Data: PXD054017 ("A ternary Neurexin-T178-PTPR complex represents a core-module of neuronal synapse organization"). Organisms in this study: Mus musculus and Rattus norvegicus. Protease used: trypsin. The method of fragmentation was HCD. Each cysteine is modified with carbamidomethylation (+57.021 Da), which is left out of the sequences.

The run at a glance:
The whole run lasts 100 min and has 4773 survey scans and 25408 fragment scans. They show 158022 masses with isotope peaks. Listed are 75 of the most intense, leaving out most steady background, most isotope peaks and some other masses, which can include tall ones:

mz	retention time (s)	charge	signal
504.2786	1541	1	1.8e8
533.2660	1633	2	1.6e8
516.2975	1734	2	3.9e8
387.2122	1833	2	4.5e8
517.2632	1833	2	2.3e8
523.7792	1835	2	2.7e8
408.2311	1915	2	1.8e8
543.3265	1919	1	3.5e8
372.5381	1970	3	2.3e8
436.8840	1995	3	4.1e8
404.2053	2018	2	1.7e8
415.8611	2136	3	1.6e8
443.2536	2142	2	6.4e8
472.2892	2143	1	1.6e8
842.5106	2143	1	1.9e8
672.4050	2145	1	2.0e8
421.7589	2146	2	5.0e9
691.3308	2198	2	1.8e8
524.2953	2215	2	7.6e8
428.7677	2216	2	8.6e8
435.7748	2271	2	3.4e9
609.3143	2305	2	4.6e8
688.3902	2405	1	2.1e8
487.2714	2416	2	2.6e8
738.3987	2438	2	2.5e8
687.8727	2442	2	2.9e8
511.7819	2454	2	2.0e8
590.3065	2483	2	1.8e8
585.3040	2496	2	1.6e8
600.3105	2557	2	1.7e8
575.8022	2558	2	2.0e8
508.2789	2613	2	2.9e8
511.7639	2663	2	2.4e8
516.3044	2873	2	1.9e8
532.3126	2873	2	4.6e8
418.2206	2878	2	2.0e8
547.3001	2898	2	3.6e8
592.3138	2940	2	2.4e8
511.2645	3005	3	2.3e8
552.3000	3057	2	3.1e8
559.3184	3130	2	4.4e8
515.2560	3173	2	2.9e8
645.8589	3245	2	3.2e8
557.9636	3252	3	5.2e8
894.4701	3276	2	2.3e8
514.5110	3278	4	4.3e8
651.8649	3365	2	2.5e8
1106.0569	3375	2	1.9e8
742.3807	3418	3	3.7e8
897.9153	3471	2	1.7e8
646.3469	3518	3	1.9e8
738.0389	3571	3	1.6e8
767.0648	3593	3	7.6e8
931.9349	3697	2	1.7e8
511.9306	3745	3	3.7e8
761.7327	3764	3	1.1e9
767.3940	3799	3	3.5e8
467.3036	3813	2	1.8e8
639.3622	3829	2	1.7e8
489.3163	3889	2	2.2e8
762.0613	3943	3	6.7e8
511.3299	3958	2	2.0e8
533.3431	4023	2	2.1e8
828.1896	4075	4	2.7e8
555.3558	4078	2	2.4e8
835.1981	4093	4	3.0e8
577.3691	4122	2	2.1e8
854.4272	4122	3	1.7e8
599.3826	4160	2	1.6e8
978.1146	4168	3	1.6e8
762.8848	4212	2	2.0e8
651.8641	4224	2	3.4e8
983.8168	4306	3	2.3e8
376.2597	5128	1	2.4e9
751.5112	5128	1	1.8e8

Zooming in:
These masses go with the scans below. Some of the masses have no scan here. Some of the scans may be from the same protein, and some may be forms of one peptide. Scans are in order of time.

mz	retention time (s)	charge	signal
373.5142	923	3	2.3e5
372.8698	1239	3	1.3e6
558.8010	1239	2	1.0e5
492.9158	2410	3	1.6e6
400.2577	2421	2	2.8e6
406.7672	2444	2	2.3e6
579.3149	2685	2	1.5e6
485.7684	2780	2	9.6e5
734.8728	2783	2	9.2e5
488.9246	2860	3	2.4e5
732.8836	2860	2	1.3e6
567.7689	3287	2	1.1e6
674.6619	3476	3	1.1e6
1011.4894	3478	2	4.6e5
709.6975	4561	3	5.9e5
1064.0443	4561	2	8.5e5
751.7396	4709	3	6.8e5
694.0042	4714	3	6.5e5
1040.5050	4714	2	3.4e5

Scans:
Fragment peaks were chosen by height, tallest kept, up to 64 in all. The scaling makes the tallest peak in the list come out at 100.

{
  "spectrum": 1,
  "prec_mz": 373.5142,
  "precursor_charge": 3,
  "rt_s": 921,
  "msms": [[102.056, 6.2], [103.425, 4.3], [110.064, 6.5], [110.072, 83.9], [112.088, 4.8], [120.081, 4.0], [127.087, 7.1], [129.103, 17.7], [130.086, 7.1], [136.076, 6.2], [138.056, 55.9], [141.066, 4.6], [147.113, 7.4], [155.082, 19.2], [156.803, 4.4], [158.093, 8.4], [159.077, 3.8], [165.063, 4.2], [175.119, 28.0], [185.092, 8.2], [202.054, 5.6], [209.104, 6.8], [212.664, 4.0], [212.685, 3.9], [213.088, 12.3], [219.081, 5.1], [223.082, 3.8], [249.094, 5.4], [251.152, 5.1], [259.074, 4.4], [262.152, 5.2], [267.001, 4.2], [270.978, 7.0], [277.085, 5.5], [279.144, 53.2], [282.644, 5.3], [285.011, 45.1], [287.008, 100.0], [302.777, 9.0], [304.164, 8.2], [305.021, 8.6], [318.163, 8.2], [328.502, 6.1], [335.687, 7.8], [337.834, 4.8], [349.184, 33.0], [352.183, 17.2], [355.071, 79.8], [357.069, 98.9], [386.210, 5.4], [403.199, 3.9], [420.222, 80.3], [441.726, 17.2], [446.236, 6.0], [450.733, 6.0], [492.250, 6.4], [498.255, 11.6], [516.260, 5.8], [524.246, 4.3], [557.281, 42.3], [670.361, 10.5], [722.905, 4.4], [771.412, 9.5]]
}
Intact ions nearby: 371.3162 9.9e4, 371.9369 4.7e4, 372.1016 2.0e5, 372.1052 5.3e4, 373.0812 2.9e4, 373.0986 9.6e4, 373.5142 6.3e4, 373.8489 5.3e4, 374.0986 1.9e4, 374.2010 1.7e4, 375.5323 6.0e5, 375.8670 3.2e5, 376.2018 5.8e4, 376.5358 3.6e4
Best match: AM[+15.9949]ETLHASSR
Estimated confidence: 0.99
Could also be: nothing close
From: Gamma-aminobutyric acid type B receptor subunit 2 (Gabbr2, Q80T41, Mus musculus)
Ion assignments:
| m/z | ion |
|---|---|
| 175.119 | y1 |
| 262.152 | y2 |
| 349.184 | y3 |
| 420.222 | y4 |
| 557.281 | y5 |
| 279.144 | y5++ |
| 670.361 | y6 |
| 335.687 | y6++ |
| 771.412 | y7 |
| 386.210 | y7++ |
| 450.733 | y8++ |
| 524.246 | y9++ |
| 219.081 | b2 |
| 158.093 | y1-NH3 |
| 403.199 | y4-NH3 |
| 441.726 | y8-H2O++ |
| 492.250 | y9-CH4SO++ |
| 155.082 | b2-CH4SO |
| 498.255 | b5-CH4SO |
| 352.183 | prec-CH4SO+++ |
| 102.056 | Imm-E |
| 110.072 | Imm-H |
| 112.088 | Imm-R-NH3 |

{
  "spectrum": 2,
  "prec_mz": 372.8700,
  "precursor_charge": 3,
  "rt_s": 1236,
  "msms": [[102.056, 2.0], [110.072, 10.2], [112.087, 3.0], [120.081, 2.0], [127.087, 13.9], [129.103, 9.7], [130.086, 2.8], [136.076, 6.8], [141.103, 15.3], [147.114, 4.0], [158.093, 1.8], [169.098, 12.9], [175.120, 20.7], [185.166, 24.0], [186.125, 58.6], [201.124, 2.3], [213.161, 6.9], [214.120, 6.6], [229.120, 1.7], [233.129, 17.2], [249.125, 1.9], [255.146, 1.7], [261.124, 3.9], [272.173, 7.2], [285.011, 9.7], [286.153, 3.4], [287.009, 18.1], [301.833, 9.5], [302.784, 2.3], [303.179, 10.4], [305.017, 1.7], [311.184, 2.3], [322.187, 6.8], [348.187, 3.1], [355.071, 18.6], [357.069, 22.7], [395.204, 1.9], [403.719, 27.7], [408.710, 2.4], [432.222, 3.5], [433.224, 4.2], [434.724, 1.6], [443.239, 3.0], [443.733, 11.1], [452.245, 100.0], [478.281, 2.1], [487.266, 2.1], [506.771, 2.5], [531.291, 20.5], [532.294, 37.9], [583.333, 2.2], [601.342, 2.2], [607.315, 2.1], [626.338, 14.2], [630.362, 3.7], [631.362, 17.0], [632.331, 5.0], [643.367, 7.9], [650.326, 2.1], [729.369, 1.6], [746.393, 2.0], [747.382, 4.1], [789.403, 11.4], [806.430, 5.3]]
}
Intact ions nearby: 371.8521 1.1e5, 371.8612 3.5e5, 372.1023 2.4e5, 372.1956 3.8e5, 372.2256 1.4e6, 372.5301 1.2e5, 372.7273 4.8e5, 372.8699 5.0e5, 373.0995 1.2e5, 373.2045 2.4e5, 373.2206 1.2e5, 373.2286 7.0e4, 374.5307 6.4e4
Best match: NVPYSQRPR
Estimated confidence: 0.99
Could also be: nothing close
From: Plexin-A2 (Plxna2, P70207, Mus musculus)
Ion assignments:
| m/z | ion |
|---|---|
| 175.120 | y1 |
| 272.173 | y2 |
| 643.367 | y5 |
| 322.187 | y5++ |
| 806.430 | y6 |
| 403.719 | y6++ |
| 452.245 | y7++ |
| 301.833 | y7+++ |
| 214.120 | b2 |
| 158.093 | y1-NH3 |
| 255.146 | y2-NH3 |
| 626.338 | y5-NH3 |
| 789.403 | y6-NH3 |
| 395.204 | y6-NH3++ |
| 443.239 | y7-H2O++ |
| 443.733 | y7-NH3++ |
| 186.125 | a2 |
| 233.129 | internal PY-CO |
| 261.124 | internal PY |
| 729.369 | internal PYSQRP |
| 112.087 | Imm-R-NH3 |
| 136.076 | Imm-Y |

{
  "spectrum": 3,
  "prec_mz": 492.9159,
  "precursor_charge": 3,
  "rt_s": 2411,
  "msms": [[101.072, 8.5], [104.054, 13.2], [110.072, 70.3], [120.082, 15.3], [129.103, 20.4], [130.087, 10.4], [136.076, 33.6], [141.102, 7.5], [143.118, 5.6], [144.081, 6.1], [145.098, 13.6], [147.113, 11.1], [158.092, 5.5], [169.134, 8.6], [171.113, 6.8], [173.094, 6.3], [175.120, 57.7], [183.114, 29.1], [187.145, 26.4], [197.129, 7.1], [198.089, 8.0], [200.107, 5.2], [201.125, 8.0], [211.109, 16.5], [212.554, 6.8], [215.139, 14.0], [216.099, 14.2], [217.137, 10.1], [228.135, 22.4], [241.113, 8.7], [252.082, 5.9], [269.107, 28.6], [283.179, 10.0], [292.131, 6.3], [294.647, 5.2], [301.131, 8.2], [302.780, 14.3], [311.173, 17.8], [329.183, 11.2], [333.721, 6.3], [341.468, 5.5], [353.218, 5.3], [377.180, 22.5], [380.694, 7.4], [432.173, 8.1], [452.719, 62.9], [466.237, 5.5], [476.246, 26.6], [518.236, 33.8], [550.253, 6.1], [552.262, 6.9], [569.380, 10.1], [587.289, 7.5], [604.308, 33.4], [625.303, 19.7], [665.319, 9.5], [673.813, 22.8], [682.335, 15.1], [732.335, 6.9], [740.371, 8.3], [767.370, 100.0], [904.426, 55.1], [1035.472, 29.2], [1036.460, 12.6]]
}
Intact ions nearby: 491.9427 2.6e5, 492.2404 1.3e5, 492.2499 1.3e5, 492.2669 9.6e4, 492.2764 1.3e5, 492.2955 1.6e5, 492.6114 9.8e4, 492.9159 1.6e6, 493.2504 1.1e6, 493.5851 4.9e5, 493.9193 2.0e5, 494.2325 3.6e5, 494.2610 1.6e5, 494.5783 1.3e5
Best match: LNTLMHYQVSDR
Estimated confidence: 0.99
Could also be: nothing close
From: Plexin-A2 (Plxna2, P70207, Mus musculus)
Ion assignments:
| m/z | ion |
|---|---|
| 175.120 | y1 |
| 377.180 | y3 |
| 476.246 | y4 |
| 604.308 | y5 |
| 767.370 | y6 |
| 904.426 | y7 |
| 452.719 | y7++ |
| 1035.472 | y8 |
| 518.236 | y8++ |
| 625.303 | y10++ |
| 682.335 | y11++ |
| 228.135 | b2 |
| 329.183 | b3 |
| 158.092 | y1-NH3 |
| 587.289 | y5-NH3 |
| 673.813 | y11-NH3++ |
| 211.109 | b2-NH3 |
| 311.173 | b3-H2O |
| 187.145 | internal TL-CO |
| 197.129 | internal TL-H2O |
| 198.089 | internal NT-H2O |
| 215.139 | internal TL |
| 216.099 | internal NT |
| 241.113 | internal MH-CO |
| 269.107 | internal MH |
| 292.131 | internal YQ |
| 301.131 | internal HY |
| 432.173 | internal MHY |
| 101.072 | Imm-Q |
| 104.054 | Imm-M |
| 110.072 | Imm-H |
| 136.076 | Imm-Y |

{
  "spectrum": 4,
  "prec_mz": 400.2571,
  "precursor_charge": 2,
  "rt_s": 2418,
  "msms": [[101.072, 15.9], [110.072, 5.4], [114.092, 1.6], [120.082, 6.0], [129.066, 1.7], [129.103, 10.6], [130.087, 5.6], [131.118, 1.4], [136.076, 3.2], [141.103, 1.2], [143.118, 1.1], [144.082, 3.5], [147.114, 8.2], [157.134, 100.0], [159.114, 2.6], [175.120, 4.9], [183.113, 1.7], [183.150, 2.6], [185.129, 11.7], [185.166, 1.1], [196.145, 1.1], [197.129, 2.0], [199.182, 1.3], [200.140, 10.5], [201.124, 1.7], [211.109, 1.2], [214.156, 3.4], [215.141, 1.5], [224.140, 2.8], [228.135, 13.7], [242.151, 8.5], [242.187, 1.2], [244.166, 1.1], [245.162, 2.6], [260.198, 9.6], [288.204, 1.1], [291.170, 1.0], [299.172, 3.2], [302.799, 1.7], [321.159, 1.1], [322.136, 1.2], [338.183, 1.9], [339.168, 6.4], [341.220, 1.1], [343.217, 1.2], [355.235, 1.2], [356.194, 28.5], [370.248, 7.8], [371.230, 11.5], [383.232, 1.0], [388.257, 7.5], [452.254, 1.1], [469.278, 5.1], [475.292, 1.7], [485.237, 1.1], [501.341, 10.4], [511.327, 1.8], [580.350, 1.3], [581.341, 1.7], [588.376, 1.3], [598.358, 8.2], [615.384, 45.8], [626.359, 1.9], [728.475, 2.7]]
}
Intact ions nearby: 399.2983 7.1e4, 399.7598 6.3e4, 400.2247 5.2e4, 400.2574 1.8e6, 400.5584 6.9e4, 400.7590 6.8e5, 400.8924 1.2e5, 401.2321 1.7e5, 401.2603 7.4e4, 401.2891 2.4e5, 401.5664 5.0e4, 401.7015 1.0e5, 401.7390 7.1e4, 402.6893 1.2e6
Best match: AINLQIK
Estimated confidence: 0.99
Could also be: nothing close
From: Plexin-A2 (Plxna2, P70207, Mus musculus)
Ion assignments:
| m/z | ion |
|---|---|
| 147.114 | y1 |
| 260.198 | y2 |
| 388.257 | y3 |
| 501.341 | y4 |
| 615.384 | y5 |
| 728.475 | y6 |
| 185.129 | b2 |
| 299.172 | b3 |
| 129.103 | y1-H2O |
| 130.087 | y1-NH3 |
| 242.187 | y2-H2O |
| 370.248 | y3-H2O |
| 371.230 | y3-NH3 |
| 598.358 | y5-NH3 |
| 157.134 | a2 |
| 200.140 | internal IN-CO |
| 214.156 | internal LQ-CO |
| 228.135 | internal IN |
| 242.151 | internal LQ |
| 341.220 | internal INL |
| 355.235 | internal LQI |
| 356.194 | internal NLQ |
| 469.278 | internal INLQ |
| 101.072 | Imm-Q |

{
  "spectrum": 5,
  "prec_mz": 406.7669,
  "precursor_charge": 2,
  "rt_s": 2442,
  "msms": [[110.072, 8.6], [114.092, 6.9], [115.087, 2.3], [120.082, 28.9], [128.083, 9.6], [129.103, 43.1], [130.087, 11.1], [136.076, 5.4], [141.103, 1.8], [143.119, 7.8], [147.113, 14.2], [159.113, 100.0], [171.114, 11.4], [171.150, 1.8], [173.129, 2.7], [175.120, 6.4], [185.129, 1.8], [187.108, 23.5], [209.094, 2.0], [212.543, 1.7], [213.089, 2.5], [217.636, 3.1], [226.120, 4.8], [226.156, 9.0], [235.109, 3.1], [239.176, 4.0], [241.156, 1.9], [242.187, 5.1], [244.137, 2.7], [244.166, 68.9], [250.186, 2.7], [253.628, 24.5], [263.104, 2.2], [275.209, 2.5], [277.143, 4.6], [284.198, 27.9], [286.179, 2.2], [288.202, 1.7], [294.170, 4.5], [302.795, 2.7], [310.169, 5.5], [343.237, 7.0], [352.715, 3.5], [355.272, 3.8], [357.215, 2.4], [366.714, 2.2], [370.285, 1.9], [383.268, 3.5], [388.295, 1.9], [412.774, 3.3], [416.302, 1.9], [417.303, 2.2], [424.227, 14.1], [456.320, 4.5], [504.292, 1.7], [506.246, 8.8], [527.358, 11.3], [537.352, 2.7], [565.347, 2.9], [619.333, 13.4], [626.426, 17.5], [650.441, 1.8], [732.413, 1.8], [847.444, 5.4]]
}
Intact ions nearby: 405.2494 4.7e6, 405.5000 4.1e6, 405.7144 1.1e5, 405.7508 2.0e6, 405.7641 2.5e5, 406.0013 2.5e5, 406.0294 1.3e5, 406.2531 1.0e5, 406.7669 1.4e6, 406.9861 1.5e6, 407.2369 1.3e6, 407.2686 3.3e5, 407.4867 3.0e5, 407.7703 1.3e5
Best match: SVVALVPK
Estimated confidence: 0.99
Could also be: nothing close
From: Plexin-A2 (Plxna2, P70207, Mus musculus)
Ion assignments:
| m/z | ion |
|---|---|
| 147.113 | y1 |
| 244.166 | y2 |
| 343.237 | y3 |
| 456.320 | y4 |
| 527.358 | y5 |
| 626.426 | y6 |
| 187.108 | b2 |
| 286.179 | b3 |
| 357.215 | b4 |
| 129.103 | y1-H2O |
| 130.087 | y1-NH3 |
| 226.156 | y2-H2O |
| 159.113 | a2 |
| 143.119 | internal VA-CO |
| 171.114 | internal VA |
| 185.129 | internal AL |
| 284.198 | internal VAL |
| 383.268 | internal VVAL |
Looks chimeric with: HRPDLIDFDKLKK, charge 4, m/z 406.99; its peaks: y2 275.209, b2 294.170, y3 388.295, b4 506.246, b5 619.333, b7 847.444

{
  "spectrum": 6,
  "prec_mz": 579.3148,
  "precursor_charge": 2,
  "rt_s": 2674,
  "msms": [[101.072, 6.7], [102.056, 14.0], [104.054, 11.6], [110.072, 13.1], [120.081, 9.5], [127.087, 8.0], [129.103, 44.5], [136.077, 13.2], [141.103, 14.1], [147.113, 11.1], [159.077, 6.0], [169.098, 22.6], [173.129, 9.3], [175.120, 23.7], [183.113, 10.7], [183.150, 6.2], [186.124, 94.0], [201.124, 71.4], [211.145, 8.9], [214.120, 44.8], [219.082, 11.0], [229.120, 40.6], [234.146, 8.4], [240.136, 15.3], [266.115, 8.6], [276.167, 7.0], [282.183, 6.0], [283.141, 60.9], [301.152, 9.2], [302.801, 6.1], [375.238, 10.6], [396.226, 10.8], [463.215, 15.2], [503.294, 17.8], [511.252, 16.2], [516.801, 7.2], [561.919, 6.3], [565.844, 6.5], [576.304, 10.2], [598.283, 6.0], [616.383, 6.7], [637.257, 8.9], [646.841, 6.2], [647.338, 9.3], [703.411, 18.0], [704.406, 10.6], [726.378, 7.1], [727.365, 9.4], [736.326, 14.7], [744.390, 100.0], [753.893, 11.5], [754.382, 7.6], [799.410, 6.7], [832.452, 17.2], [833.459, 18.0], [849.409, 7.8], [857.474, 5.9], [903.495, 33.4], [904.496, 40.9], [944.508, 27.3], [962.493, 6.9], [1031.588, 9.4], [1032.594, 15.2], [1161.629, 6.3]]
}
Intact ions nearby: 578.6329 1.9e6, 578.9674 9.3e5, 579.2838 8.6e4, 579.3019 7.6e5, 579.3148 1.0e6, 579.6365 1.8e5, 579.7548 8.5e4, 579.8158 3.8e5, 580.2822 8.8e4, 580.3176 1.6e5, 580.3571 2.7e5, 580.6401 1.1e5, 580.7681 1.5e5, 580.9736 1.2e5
Best match: NVSIPALNDSK
Estimated confidence: 0.99
Could also be: nothing close
From: Gamma-aminobutyric acid type B receptor subunit 2 (Gabbr2, Q80T41, Mus musculus)
Ion assignments:
| m/z | ion |
|---|---|
| 147.113 | y1 |
| 234.146 | y2 |
| 463.215 | y4 |
| 576.304 | y5 |
| 647.338 | y6 |
| 744.390 | y7 |
| 857.474 | y8 |
| 944.508 | y9 |
| 214.120 | b2 |
| 301.152 | b3 |
| 129.103 | y1-H2O |
| 726.378 | y7-H2O |
| 727.365 | y7-NH3 |
| 283.141 | b3-H2O |
| 396.226 | b4-H2O |
| 186.124 | a2 |
| 282.183 | internal IPA |
| 511.252 | internal PALND |
| 598.283 | internal PALNDS |
Looks chimeric with: VEVDMEKAESLQVTR, charge 3, m/z 578.63; its peaks: y1 175.120, b2 229.120, y2 276.167, y3 375.238, y4 503.294, y5 616.383, y6 703.411, y7 832.452, y8 903.495, y9 1031.588

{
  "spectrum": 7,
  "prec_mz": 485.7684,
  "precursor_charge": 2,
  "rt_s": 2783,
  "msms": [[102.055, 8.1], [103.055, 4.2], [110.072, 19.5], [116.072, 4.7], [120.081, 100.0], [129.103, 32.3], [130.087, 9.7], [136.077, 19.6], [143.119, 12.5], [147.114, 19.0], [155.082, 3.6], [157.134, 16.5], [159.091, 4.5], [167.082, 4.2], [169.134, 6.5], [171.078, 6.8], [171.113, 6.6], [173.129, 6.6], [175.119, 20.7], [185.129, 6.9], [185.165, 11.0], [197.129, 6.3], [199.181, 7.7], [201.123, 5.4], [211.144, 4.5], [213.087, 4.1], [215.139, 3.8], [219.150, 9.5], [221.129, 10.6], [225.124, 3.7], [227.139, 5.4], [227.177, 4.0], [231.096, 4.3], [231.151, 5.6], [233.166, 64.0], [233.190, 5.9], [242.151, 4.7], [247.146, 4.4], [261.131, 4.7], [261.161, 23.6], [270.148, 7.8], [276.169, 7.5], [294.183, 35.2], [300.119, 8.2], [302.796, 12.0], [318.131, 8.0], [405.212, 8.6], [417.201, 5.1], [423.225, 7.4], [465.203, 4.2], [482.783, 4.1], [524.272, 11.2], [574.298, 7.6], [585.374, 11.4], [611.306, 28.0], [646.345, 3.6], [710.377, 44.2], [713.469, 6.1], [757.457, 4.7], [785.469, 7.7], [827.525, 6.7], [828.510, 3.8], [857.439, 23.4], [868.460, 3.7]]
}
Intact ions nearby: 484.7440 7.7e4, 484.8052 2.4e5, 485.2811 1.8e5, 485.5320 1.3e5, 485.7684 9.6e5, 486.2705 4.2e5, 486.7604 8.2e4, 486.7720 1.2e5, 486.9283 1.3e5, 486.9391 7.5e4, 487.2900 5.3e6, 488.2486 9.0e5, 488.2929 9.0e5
Best match: IFVSTEFK
Estimated confidence: 0.99
Could also be: nothing close
From: Plexin-A2 (Plxna2, P70207, Mus musculus)
Ion assignments:
| m/z | ion |
|---|---|
| 147.114 | y1 |
| 294.183 | y2 |
| 423.225 | y3 |
| 524.272 | y4 |
| 611.306 | y5 |
| 710.377 | y6 |
| 857.439 | y7 |
| 261.161 | b2 |
| 129.103 | y1-H2O |
| 130.087 | y1-NH3 |
| 405.212 | y3-H2O |
| 233.166 | a2 |
| 213.087 | internal TE-H2O |
| 219.150 | internal FV-CO |
| 231.096 | internal TE |
| 247.146 | internal FV |
| 300.119 | internal STE-H2O |
| 318.131 | internal STE |
| 417.201 | internal VSTE |
| 465.203 | internal STEF |
| 102.055 | Imm-E |
| 120.081 | Imm-F |

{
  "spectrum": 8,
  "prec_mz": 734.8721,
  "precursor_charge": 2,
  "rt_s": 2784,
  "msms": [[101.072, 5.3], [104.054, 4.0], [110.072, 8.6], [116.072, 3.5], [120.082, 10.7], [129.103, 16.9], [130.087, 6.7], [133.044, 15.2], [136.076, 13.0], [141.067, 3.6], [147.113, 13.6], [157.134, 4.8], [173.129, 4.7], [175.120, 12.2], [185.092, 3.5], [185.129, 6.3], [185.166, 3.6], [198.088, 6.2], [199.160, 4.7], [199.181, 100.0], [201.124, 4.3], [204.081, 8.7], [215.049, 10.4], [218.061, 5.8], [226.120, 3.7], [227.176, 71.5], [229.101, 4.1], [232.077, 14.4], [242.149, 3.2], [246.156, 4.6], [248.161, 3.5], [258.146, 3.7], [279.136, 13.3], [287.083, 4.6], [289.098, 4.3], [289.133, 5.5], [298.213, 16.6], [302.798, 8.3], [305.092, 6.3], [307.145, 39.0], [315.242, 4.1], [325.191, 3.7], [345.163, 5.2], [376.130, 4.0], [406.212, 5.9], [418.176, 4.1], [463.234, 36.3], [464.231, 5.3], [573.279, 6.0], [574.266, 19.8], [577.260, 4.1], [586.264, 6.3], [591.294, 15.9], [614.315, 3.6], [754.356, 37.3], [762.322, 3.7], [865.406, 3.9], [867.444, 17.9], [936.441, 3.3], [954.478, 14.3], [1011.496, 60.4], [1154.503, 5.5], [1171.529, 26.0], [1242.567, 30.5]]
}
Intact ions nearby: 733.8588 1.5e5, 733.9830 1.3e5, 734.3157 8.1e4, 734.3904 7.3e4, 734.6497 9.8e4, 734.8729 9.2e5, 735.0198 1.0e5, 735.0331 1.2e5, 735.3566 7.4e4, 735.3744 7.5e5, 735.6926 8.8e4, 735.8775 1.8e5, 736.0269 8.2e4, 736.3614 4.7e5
Best match: LLACGSLYQGVCK
Estimated confidence: 0.99
Could also be: nothing close
From: Plexin-A2 (Plxna2, P70207, Mus musculus)
Ion assignments:
| m/z | ion |
|---|---|
| 147.113 | y1 |
| 307.145 | y2 |
| 406.212 | y3 |
| 463.234 | y4 |
| 591.294 | y5 |
| 754.356 | y6 |
| 867.444 | y7 |
| 954.478 | y8 |
| 1011.496 | y9 |
| 1171.529 | y10 |
| 586.264 | y10++ |
| 1242.567 | y11 |
| 227.176 | b2 |
| 298.213 | b3 |
| 129.103 | y1-H2O |
| 130.087 | y1-NH3 |
| 289.133 | y2-H2O |
| 574.266 | y5-NH3 |
| 1154.503 | y10-NH3 |
| 577.260 | y10-H2O++ |
| 199.181 | a2 |
| 157.134 | internal LA-CO |
| 173.129 | internal SL-CO |
| 185.129 | internal LA |
| 201.124 | internal SL |
| 204.081 | internal AC-CO |
| 218.061 | internal CG |
| 232.077 | internal AC |
| 258.146 | internal GSL |
| 287.083 | internal CGS-H2O |
| 289.098 | internal ACG |
| 305.092 | internal CGS |
| 345.163 | internal LAC |
| 376.130 | internal ACGS |
| 418.176 | internal CGSL |
| 101.072 | Imm-Q |
| 133.044 | Imm-C(cam) |
| 136.076 | Imm-Y |

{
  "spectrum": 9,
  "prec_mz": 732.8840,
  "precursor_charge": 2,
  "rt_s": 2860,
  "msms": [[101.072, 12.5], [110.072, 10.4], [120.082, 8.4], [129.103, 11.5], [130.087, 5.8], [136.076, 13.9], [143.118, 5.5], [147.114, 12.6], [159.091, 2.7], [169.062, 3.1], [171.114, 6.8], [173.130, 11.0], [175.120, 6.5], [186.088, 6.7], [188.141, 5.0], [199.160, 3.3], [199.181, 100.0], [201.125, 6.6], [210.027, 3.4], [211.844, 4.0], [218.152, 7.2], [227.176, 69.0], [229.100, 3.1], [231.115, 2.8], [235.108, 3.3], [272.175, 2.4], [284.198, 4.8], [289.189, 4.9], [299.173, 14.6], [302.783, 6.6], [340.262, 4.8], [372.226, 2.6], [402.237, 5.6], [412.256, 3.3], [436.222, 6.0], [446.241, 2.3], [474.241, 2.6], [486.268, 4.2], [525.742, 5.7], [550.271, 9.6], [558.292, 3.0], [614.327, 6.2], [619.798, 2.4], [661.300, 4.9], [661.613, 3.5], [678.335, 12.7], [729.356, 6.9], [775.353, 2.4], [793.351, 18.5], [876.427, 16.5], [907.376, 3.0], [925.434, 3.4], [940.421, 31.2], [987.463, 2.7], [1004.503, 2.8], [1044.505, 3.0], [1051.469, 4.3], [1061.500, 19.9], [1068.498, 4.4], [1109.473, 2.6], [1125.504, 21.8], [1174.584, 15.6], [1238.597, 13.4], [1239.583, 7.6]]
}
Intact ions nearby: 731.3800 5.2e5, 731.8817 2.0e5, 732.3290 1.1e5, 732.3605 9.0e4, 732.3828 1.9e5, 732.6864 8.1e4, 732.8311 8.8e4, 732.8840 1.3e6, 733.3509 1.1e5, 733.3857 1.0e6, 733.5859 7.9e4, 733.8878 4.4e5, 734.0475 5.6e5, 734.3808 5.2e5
Best match: IILGQFDQNM[+15.9949]AAK
Estimated confidence: 0.99
Could also be: nothing close
From: Gamma-aminobutyric acid type B receptor subunit 2 (Gabbr2, Q80T41, Mus musculus)
Ion assignments:
| m/z | ion |
|---|---|
| 147.114 | y1 |
| 218.152 | y2 |
| 289.189 | y3 |
| 436.222 | y4 |
| 550.271 | y5 |
| 678.335 | y6 |
| 793.351 | y7 |
| 940.421 | y8 |
| 1068.498 | y9 |
| 1125.504 | y10 |
| 1238.597 | y11 |
| 619.798 | y11++ |
| 227.176 | b2 |
| 340.262 | b3 |
| 129.103 | y1-H2O |
| 130.087 | y1-NH3 |
| 201.125 | y2-NH3 |
| 372.226 | y4-CH4SO |
| 486.268 | y5-CH4SO |
| 614.327 | y6-CH4SO |
| 661.300 | y6-NH3 |
| 729.356 | y7-CH4SO |
| 775.353 | y7-H2O |
| 876.427 | y8-CH4SO |
| 1051.469 | y9-NH3 |
| 525.742 | y9-H2O++ |
| 199.181 | a2 |
| 143.118 | internal LG-CO |
| 171.114 | internal LG |
| 186.088 | internal GQ |
| 284.198 | internal ILG |
| 299.173 | internal LGQ |
| 412.256 | internal ILGQ |
| 446.241 | internal LGQF |
| 101.072 | Imm-Q |
| 120.082 | Imm-F |

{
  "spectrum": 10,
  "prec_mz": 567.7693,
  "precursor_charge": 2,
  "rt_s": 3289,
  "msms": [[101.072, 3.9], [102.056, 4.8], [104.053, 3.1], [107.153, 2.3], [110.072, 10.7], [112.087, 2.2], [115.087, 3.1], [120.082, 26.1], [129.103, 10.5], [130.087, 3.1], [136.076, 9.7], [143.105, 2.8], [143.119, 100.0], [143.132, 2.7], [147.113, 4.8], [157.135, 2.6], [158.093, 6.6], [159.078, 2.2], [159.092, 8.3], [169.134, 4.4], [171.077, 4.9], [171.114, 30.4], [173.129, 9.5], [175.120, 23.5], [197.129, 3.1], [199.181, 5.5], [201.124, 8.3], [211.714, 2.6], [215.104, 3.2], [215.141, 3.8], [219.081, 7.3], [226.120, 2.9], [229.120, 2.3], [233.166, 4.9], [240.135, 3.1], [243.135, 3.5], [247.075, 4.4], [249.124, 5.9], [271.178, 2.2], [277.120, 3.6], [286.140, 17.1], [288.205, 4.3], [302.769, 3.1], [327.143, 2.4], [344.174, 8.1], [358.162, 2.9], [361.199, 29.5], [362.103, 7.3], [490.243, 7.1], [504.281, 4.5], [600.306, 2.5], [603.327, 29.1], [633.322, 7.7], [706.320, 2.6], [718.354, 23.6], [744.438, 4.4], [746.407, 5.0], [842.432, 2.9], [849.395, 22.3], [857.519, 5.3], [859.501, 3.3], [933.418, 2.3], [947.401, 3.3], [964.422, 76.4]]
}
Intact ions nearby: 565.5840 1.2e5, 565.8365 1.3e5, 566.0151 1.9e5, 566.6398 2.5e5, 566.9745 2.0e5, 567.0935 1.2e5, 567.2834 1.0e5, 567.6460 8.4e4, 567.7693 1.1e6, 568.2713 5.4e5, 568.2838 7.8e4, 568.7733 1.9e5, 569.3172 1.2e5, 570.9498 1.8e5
Best match: AVDMDLEWR
Estimated confidence: 0.99
Could also be: nothing close
From: Plexin-A2 (Plxna2, P70207, Mus musculus)
Ion assignments:
| m/z | ion |
|---|---|
| 175.120 | y1 |
| 361.199 | y2 |
| 490.243 | y3 |
| 603.327 | y4 |
| 718.354 | y5 |
| 849.395 | y6 |
| 964.422 | y7 |
| 171.114 | b2 |
| 286.140 | b3 |
| 158.093 | y1-NH3 |
| 344.174 | y2-NH3 |
| 947.401 | y7-NH3 |
| 143.119 | a2 |
| 201.124 | internal DL-CO |
| 215.104 | internal VD |
| 215.141 | internal LE-CO |
| 219.081 | internal DM-CO |
| 229.120 | internal DL |
| 243.135 | internal LE |
| 247.075 | internal DM |
| 358.162 | internal DLE |
| 362.103 | internal DMD |
| 102.056 | Imm-E |
| 104.053 | Imm-M |
| 112.087 | Imm-R-NH3 |
| 159.092 | Imm-W |

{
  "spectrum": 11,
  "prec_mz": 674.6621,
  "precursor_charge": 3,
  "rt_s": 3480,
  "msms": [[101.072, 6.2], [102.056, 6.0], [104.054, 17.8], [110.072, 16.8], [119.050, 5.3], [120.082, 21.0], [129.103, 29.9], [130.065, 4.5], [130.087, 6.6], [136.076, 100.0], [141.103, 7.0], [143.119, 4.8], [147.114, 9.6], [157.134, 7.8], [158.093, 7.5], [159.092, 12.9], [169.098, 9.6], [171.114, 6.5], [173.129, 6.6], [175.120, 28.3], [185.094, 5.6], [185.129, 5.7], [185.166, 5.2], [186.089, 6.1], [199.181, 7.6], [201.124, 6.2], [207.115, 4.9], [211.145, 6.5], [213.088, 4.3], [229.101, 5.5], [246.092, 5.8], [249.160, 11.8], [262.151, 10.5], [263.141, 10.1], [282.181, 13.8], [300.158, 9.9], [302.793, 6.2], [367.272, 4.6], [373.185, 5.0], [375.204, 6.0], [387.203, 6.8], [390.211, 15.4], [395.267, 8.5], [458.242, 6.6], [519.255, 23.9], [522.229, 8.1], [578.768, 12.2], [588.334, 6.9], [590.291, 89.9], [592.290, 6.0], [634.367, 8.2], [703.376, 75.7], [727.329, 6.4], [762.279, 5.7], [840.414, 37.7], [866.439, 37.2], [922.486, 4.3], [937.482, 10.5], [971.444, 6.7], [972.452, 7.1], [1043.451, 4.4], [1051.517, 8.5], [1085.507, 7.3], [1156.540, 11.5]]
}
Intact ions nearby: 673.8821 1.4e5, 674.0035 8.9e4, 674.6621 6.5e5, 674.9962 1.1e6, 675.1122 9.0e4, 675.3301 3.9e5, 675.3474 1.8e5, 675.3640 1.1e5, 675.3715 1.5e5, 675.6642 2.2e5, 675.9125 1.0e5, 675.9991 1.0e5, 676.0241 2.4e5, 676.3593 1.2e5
Best match: LPAISDQDMNAYLAEQSR
Estimated confidence: 0.99
Could also be: nothing close
From: Plexin-A2 (Plxna2, P70207, Mus musculus)
Ion assignments:
| m/z | ion |
|---|---|
| 175.120 | y1 |
| 262.151 | y2 |
| 390.211 | y3 |
| 519.255 | y4 |
| 590.291 | y5 |
| 703.376 | y6 |
| 866.439 | y7 |
| 937.482 | y8 |
| 1051.517 | y9 |
| 211.145 | b2 |
| 282.181 | b3 |
| 395.267 | b4 |
| 840.414 | b8 |
| 971.444 | b9 |
| 1085.507 | b10 |
| 1156.540 | b11 |
| 158.093 | y1-NH3 |
| 373.185 | y3-NH3 |
| 367.272 | a4 |
| 141.103 | internal PA-CO |
| 157.134 | internal AI-CO |
| 169.098 | internal PA |
| 173.129 | internal IS-CO |
| 185.129 | internal AI |
| 186.089 | internal NA |
| 201.124 | internal IS |
| 246.092 | internal MN |
| 101.072 | Imm-Q |
| 102.056 | Imm-E |
| 104.054 | Imm-M |
| 136.076 | Imm-Y |
| 972.452 | b9 isotope |

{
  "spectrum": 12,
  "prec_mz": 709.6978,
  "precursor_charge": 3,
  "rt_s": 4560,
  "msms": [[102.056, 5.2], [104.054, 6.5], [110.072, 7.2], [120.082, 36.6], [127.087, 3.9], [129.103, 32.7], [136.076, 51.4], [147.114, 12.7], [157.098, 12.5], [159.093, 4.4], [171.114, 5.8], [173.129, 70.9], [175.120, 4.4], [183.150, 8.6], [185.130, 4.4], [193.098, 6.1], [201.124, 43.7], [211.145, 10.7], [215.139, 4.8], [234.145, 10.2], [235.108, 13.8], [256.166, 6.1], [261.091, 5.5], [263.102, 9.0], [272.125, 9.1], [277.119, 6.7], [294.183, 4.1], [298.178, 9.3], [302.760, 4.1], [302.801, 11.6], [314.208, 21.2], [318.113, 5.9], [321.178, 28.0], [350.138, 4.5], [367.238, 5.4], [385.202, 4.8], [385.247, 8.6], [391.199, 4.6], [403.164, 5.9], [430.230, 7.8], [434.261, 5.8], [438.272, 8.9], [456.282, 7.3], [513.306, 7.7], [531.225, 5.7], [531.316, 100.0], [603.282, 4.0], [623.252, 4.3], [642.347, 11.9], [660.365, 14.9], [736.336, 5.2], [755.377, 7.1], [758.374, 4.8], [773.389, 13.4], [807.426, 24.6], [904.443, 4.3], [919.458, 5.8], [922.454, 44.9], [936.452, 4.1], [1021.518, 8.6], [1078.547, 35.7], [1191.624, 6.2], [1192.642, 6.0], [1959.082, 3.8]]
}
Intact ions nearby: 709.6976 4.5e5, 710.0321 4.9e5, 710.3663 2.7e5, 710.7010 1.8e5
Best match: SLLAAMEGYIGVDFEPLSSK
Estimated confidence: 0.99
Could also be: nothing close
From: Gamma-aminobutyric acid type B receptor subunit 2 (Gabbr2, Q80T41, Mus musculus)
Ion assignments:
| m/z | ion |
|---|---|
| 147.114 | y1 |
| 234.145 | y2 |
| 321.178 | y3 |
| 434.261 | y4 |
| 531.316 | y5 |
| 660.365 | y6 |
| 807.426 | y7 |
| 922.454 | y8 |
| 1021.518 | y9 |
| 1078.547 | y10 |
| 1191.624 | y11 |
| 201.124 | b2 |
| 314.208 | b3 |
| 385.247 | b4 |
| 456.282 | b5 |
| 773.389 | b8 |
| 936.452 | b9 |
| 129.103 | y1-H2O |
| 513.306 | y5-H2O |
| 642.347 | y6-H2O |
| 904.443 | y8-H2O |
| 367.238 | b4-H2O |
| 438.272 | b5-H2O |
| 755.377 | b8-H2O |
| 173.129 | a2 |
| 157.098 | internal GV |
| 171.114 | internal IG |
| 183.150 | internal PL-CO |
| 185.130 | internal LA |
| 211.145 | internal PL |
| 235.108 | internal DF-CO |
| 256.166 | internal LAA |
| 261.091 | internal ME |
| 263.102 | internal DF |
| 272.125 | internal GVD |
| 277.119 | internal FE |
| 298.178 | internal PLS |
| 318.113 | internal MEG |
| 350.138 | internal EGY |
| 391.199 | internal GYIG |
| 403.164 | internal AAME |
| 102.056 | Imm-E |
| 104.054 | Imm-M |
| 120.082 | Imm-F |
| 136.076 | Imm-Y |

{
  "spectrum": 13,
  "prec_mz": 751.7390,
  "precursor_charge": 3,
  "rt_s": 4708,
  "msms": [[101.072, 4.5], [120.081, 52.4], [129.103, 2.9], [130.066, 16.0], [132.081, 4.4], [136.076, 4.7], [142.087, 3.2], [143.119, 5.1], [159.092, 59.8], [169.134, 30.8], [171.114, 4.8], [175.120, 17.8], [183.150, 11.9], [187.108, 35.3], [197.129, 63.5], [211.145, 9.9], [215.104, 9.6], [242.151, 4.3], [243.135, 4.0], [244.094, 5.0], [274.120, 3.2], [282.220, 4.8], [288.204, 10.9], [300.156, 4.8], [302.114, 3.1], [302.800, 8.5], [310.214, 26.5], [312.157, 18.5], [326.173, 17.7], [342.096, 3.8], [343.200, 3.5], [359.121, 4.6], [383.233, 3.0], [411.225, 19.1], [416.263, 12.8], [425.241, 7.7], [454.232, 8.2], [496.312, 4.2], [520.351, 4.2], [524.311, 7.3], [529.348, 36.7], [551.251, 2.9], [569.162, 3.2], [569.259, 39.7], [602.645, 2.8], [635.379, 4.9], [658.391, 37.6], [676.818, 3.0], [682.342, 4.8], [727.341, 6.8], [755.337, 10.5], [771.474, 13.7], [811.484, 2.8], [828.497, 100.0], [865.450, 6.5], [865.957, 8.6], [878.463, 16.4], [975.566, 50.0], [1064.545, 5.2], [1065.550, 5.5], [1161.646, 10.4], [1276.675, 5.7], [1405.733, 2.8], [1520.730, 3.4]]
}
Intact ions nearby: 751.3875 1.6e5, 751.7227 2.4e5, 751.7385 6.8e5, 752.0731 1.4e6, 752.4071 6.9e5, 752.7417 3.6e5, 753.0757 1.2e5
Best match: DVPVIPLDQDWFGLELQLR
Estimated confidence: 0.99
Could also be: nothing close
From: Plexin-A2 (Plxna2, P70207, Mus musculus)
Ion assignments:
| m/z | ion |
|---|---|
| 175.120 | y1 |
| 288.204 | y2 |
| 416.263 | y3 |
| 529.348 | y4 |
| 658.391 | y5 |
| 771.474 | y6 |
| 828.497 | y7 |
| 975.566 | y8 |
| 1161.646 | y9 |
| 1276.675 | y10 |
| 865.450 | y14++ |
| 215.104 | b2 |
| 312.157 | b3 |
| 411.225 | b4 |
| 524.311 | b5 |
| 187.108 | a2 |
| 383.233 | a4 |
| 496.312 | a5 |
| 143.119 | internal GL-CO |
| 169.134 | internal VP-CO |
| 171.114 | internal GL |
| 183.150 | internal IP-CO |
| 197.129 | internal VP |
| 211.145 | internal IP |
| 242.151 | internal LQ |
| 243.135 | internal LE |
| 244.094 | internal DQ |
| 274.120 | internal DW-CO |
| 300.156 | internal GLE |
| 302.114 | internal DW |
| 310.214 | internal PVI |
| 326.173 | internal PLD |
| 359.121 | internal DQD |
| 454.232 | internal PLDQ |
| 520.351 | internal PVIPL |
| 569.259 | internal PLDQD |
| 635.379 | internal PVIPLD |
| 755.337 | internal PLDQDW |
| 101.072 | Imm-Q |
| 120.081 | Imm-F |
| 159.092 | Imm-W |
| 865.957 | y14++ isotope |

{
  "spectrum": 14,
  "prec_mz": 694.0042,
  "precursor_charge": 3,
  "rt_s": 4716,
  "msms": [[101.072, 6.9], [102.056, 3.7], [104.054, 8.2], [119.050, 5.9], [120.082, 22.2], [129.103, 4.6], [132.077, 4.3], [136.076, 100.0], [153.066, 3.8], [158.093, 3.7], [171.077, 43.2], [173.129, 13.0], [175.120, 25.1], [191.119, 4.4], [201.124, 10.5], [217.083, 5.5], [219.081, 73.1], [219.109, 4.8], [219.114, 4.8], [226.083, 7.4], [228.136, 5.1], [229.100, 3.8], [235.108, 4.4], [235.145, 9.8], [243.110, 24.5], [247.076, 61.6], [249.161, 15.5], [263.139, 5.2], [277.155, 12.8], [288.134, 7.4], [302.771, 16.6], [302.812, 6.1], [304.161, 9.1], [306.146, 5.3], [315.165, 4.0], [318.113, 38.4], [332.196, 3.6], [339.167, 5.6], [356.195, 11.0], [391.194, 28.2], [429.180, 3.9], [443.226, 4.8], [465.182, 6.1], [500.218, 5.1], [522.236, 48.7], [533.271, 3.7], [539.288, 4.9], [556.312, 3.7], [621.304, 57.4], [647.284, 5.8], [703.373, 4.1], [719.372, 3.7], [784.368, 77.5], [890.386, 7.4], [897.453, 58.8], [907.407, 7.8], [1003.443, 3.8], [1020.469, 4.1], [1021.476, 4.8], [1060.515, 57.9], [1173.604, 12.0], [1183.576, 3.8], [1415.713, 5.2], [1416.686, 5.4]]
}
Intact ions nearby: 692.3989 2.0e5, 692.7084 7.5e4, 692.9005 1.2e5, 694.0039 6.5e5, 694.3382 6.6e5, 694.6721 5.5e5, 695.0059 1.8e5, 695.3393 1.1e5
Best match: DMAFSINQLYLYVMSER
Estimated confidence: 0.99
Could also be: nothing close
From: Plexin-A2 (Plxna2, P70207, Mus musculus)
Ion assignments:
| m/z | ion |
|---|---|
| 175.120 | y1 |
| 304.161 | y2 |
| 391.194 | y3 |
| 522.236 | y4 |
| 621.304 | y5 |
| 784.368 | y6 |
| 897.453 | y7 |
| 1060.515 | y8 |
| 1173.604 | y9 |
| 1415.713 | y11 |
| 247.076 | b2 |
| 318.113 | b3 |
| 465.182 | b4 |
| 907.407 | b8 |
| 158.093 | y1-NH3 |
| 647.284 | b6-H2O |
| 219.081 | a2 |
| 173.129 | internal SI-CO |
| 191.119 | internal AF-CO |
| 201.124 | internal SI |
| 217.083 | internal SE |
| 219.114 | internal AF |
| 228.136 | internal IN |
| 235.108 | internal FS |
| 235.145 | internal YV-CO |
| 243.110 | internal NQ |
| 249.161 | internal LY-CO |
| 263.139 | internal YV |
| 277.155 | internal LY |
| 288.134 | internal AFS-H2O |
| 306.146 | internal AFS |
| 315.165 | internal SIN |
| 356.195 | internal INQ |
| 443.226 | internal SINQ |
| 539.288 | internal YLYV |
| 101.072 | Imm-Q |
| 102.056 | Imm-E |
| 104.054 | Imm-M |
| 120.082 | Imm-F |
| 136.076 | Imm-Y |

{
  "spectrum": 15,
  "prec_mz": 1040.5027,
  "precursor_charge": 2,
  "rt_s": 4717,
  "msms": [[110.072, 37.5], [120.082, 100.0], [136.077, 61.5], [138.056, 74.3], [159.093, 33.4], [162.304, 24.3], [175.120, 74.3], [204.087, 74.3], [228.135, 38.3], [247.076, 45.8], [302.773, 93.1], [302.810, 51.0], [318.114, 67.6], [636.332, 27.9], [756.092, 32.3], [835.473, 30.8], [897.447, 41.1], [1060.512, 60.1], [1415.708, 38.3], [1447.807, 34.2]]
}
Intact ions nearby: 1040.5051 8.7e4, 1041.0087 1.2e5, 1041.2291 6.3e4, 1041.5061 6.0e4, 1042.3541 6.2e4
The same neutral mass as scan 14, in a different charge state and at about the same time. The peaks in common include scan 14's b2, b3, y1, y7, y8 and y11.
Best match: DMAFSINQLYLYVMSER
Estimated confidence: 0.90
Could also be: nothing close
From: Plexin-A2 (Plxna2, P70207, Mus musculus)
Ion assignments:
| m/z | ion |
|---|---|
| 175.120 | y1 |
| 897.447 | y7 |
| 1060.512 | y8 |
| 1415.708 | y11 |
| 247.076 | b2 |
| 318.114 | b3 |
| 228.135 | internal IN |
| 120.082 | Imm-F |
| 136.077 | Imm-Y |

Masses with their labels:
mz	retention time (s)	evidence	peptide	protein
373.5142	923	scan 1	AM[+15.9949]ETLHASSR	Gabbr2
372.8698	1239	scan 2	NVPYSQRPR	Plxna2
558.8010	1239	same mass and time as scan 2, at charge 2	NVPYSQRPR	Plxna2
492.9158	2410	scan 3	LNTLMHYQVSDR	Plxna2
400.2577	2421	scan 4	AINLQIK	Plxna2
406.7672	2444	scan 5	SVVALVPK	Plxna2
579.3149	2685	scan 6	NVSIPALNDSK	Gabbr2
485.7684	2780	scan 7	IFVSTEFK	Plxna2
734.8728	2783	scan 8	LLACGSLYQGVCK	Plxna2
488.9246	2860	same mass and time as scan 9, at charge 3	IILGQFDQNM[+15.9949]AAK	Gabbr2
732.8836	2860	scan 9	IILGQFDQNM[+15.9949]AAK	Gabbr2
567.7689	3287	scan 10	AVDMDLEWR	Plxna2
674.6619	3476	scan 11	LPAISDQDMNAYLAEQSR	Plxna2
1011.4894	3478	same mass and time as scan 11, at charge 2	LPAISDQDMNAYLAEQSR	Plxna2
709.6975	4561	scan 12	SLLAAMEGYIGVDFEPLSSK	Gabbr2
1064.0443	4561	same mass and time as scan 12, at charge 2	SLLAAMEGYIGVDFEPLSSK	Gabbr2
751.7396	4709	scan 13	DVPVIPLDQDWFGLELQLR	Plxna2
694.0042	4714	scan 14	DMAFSINQLYLYVMSER	Plxna2
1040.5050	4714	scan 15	DMAFSINQLYLYVMSER	Plxna2

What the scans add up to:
- Scans 1, 6, 9 and 12: 4 peptides of Gamma-aminobutyric acid type B receptor subunit 2 (Gabbr2, Q80T41, Mus musculus). These scans cover residues 249-261, 305-324, 371-380 and 679-689 of its 940 residues.
- Scans 2, 3, 4, 5, 7, 8, 10, 11, 13, 14 and 15: 10 peptides of Plexin-A2 (Plxna2, P70207, Mus musculus). These scans cover residues 126-138, 362-368, 485-501, 620-638, 645-652, 1539-1556, 1581-1600 and 1821-1838 of its 1894 residues.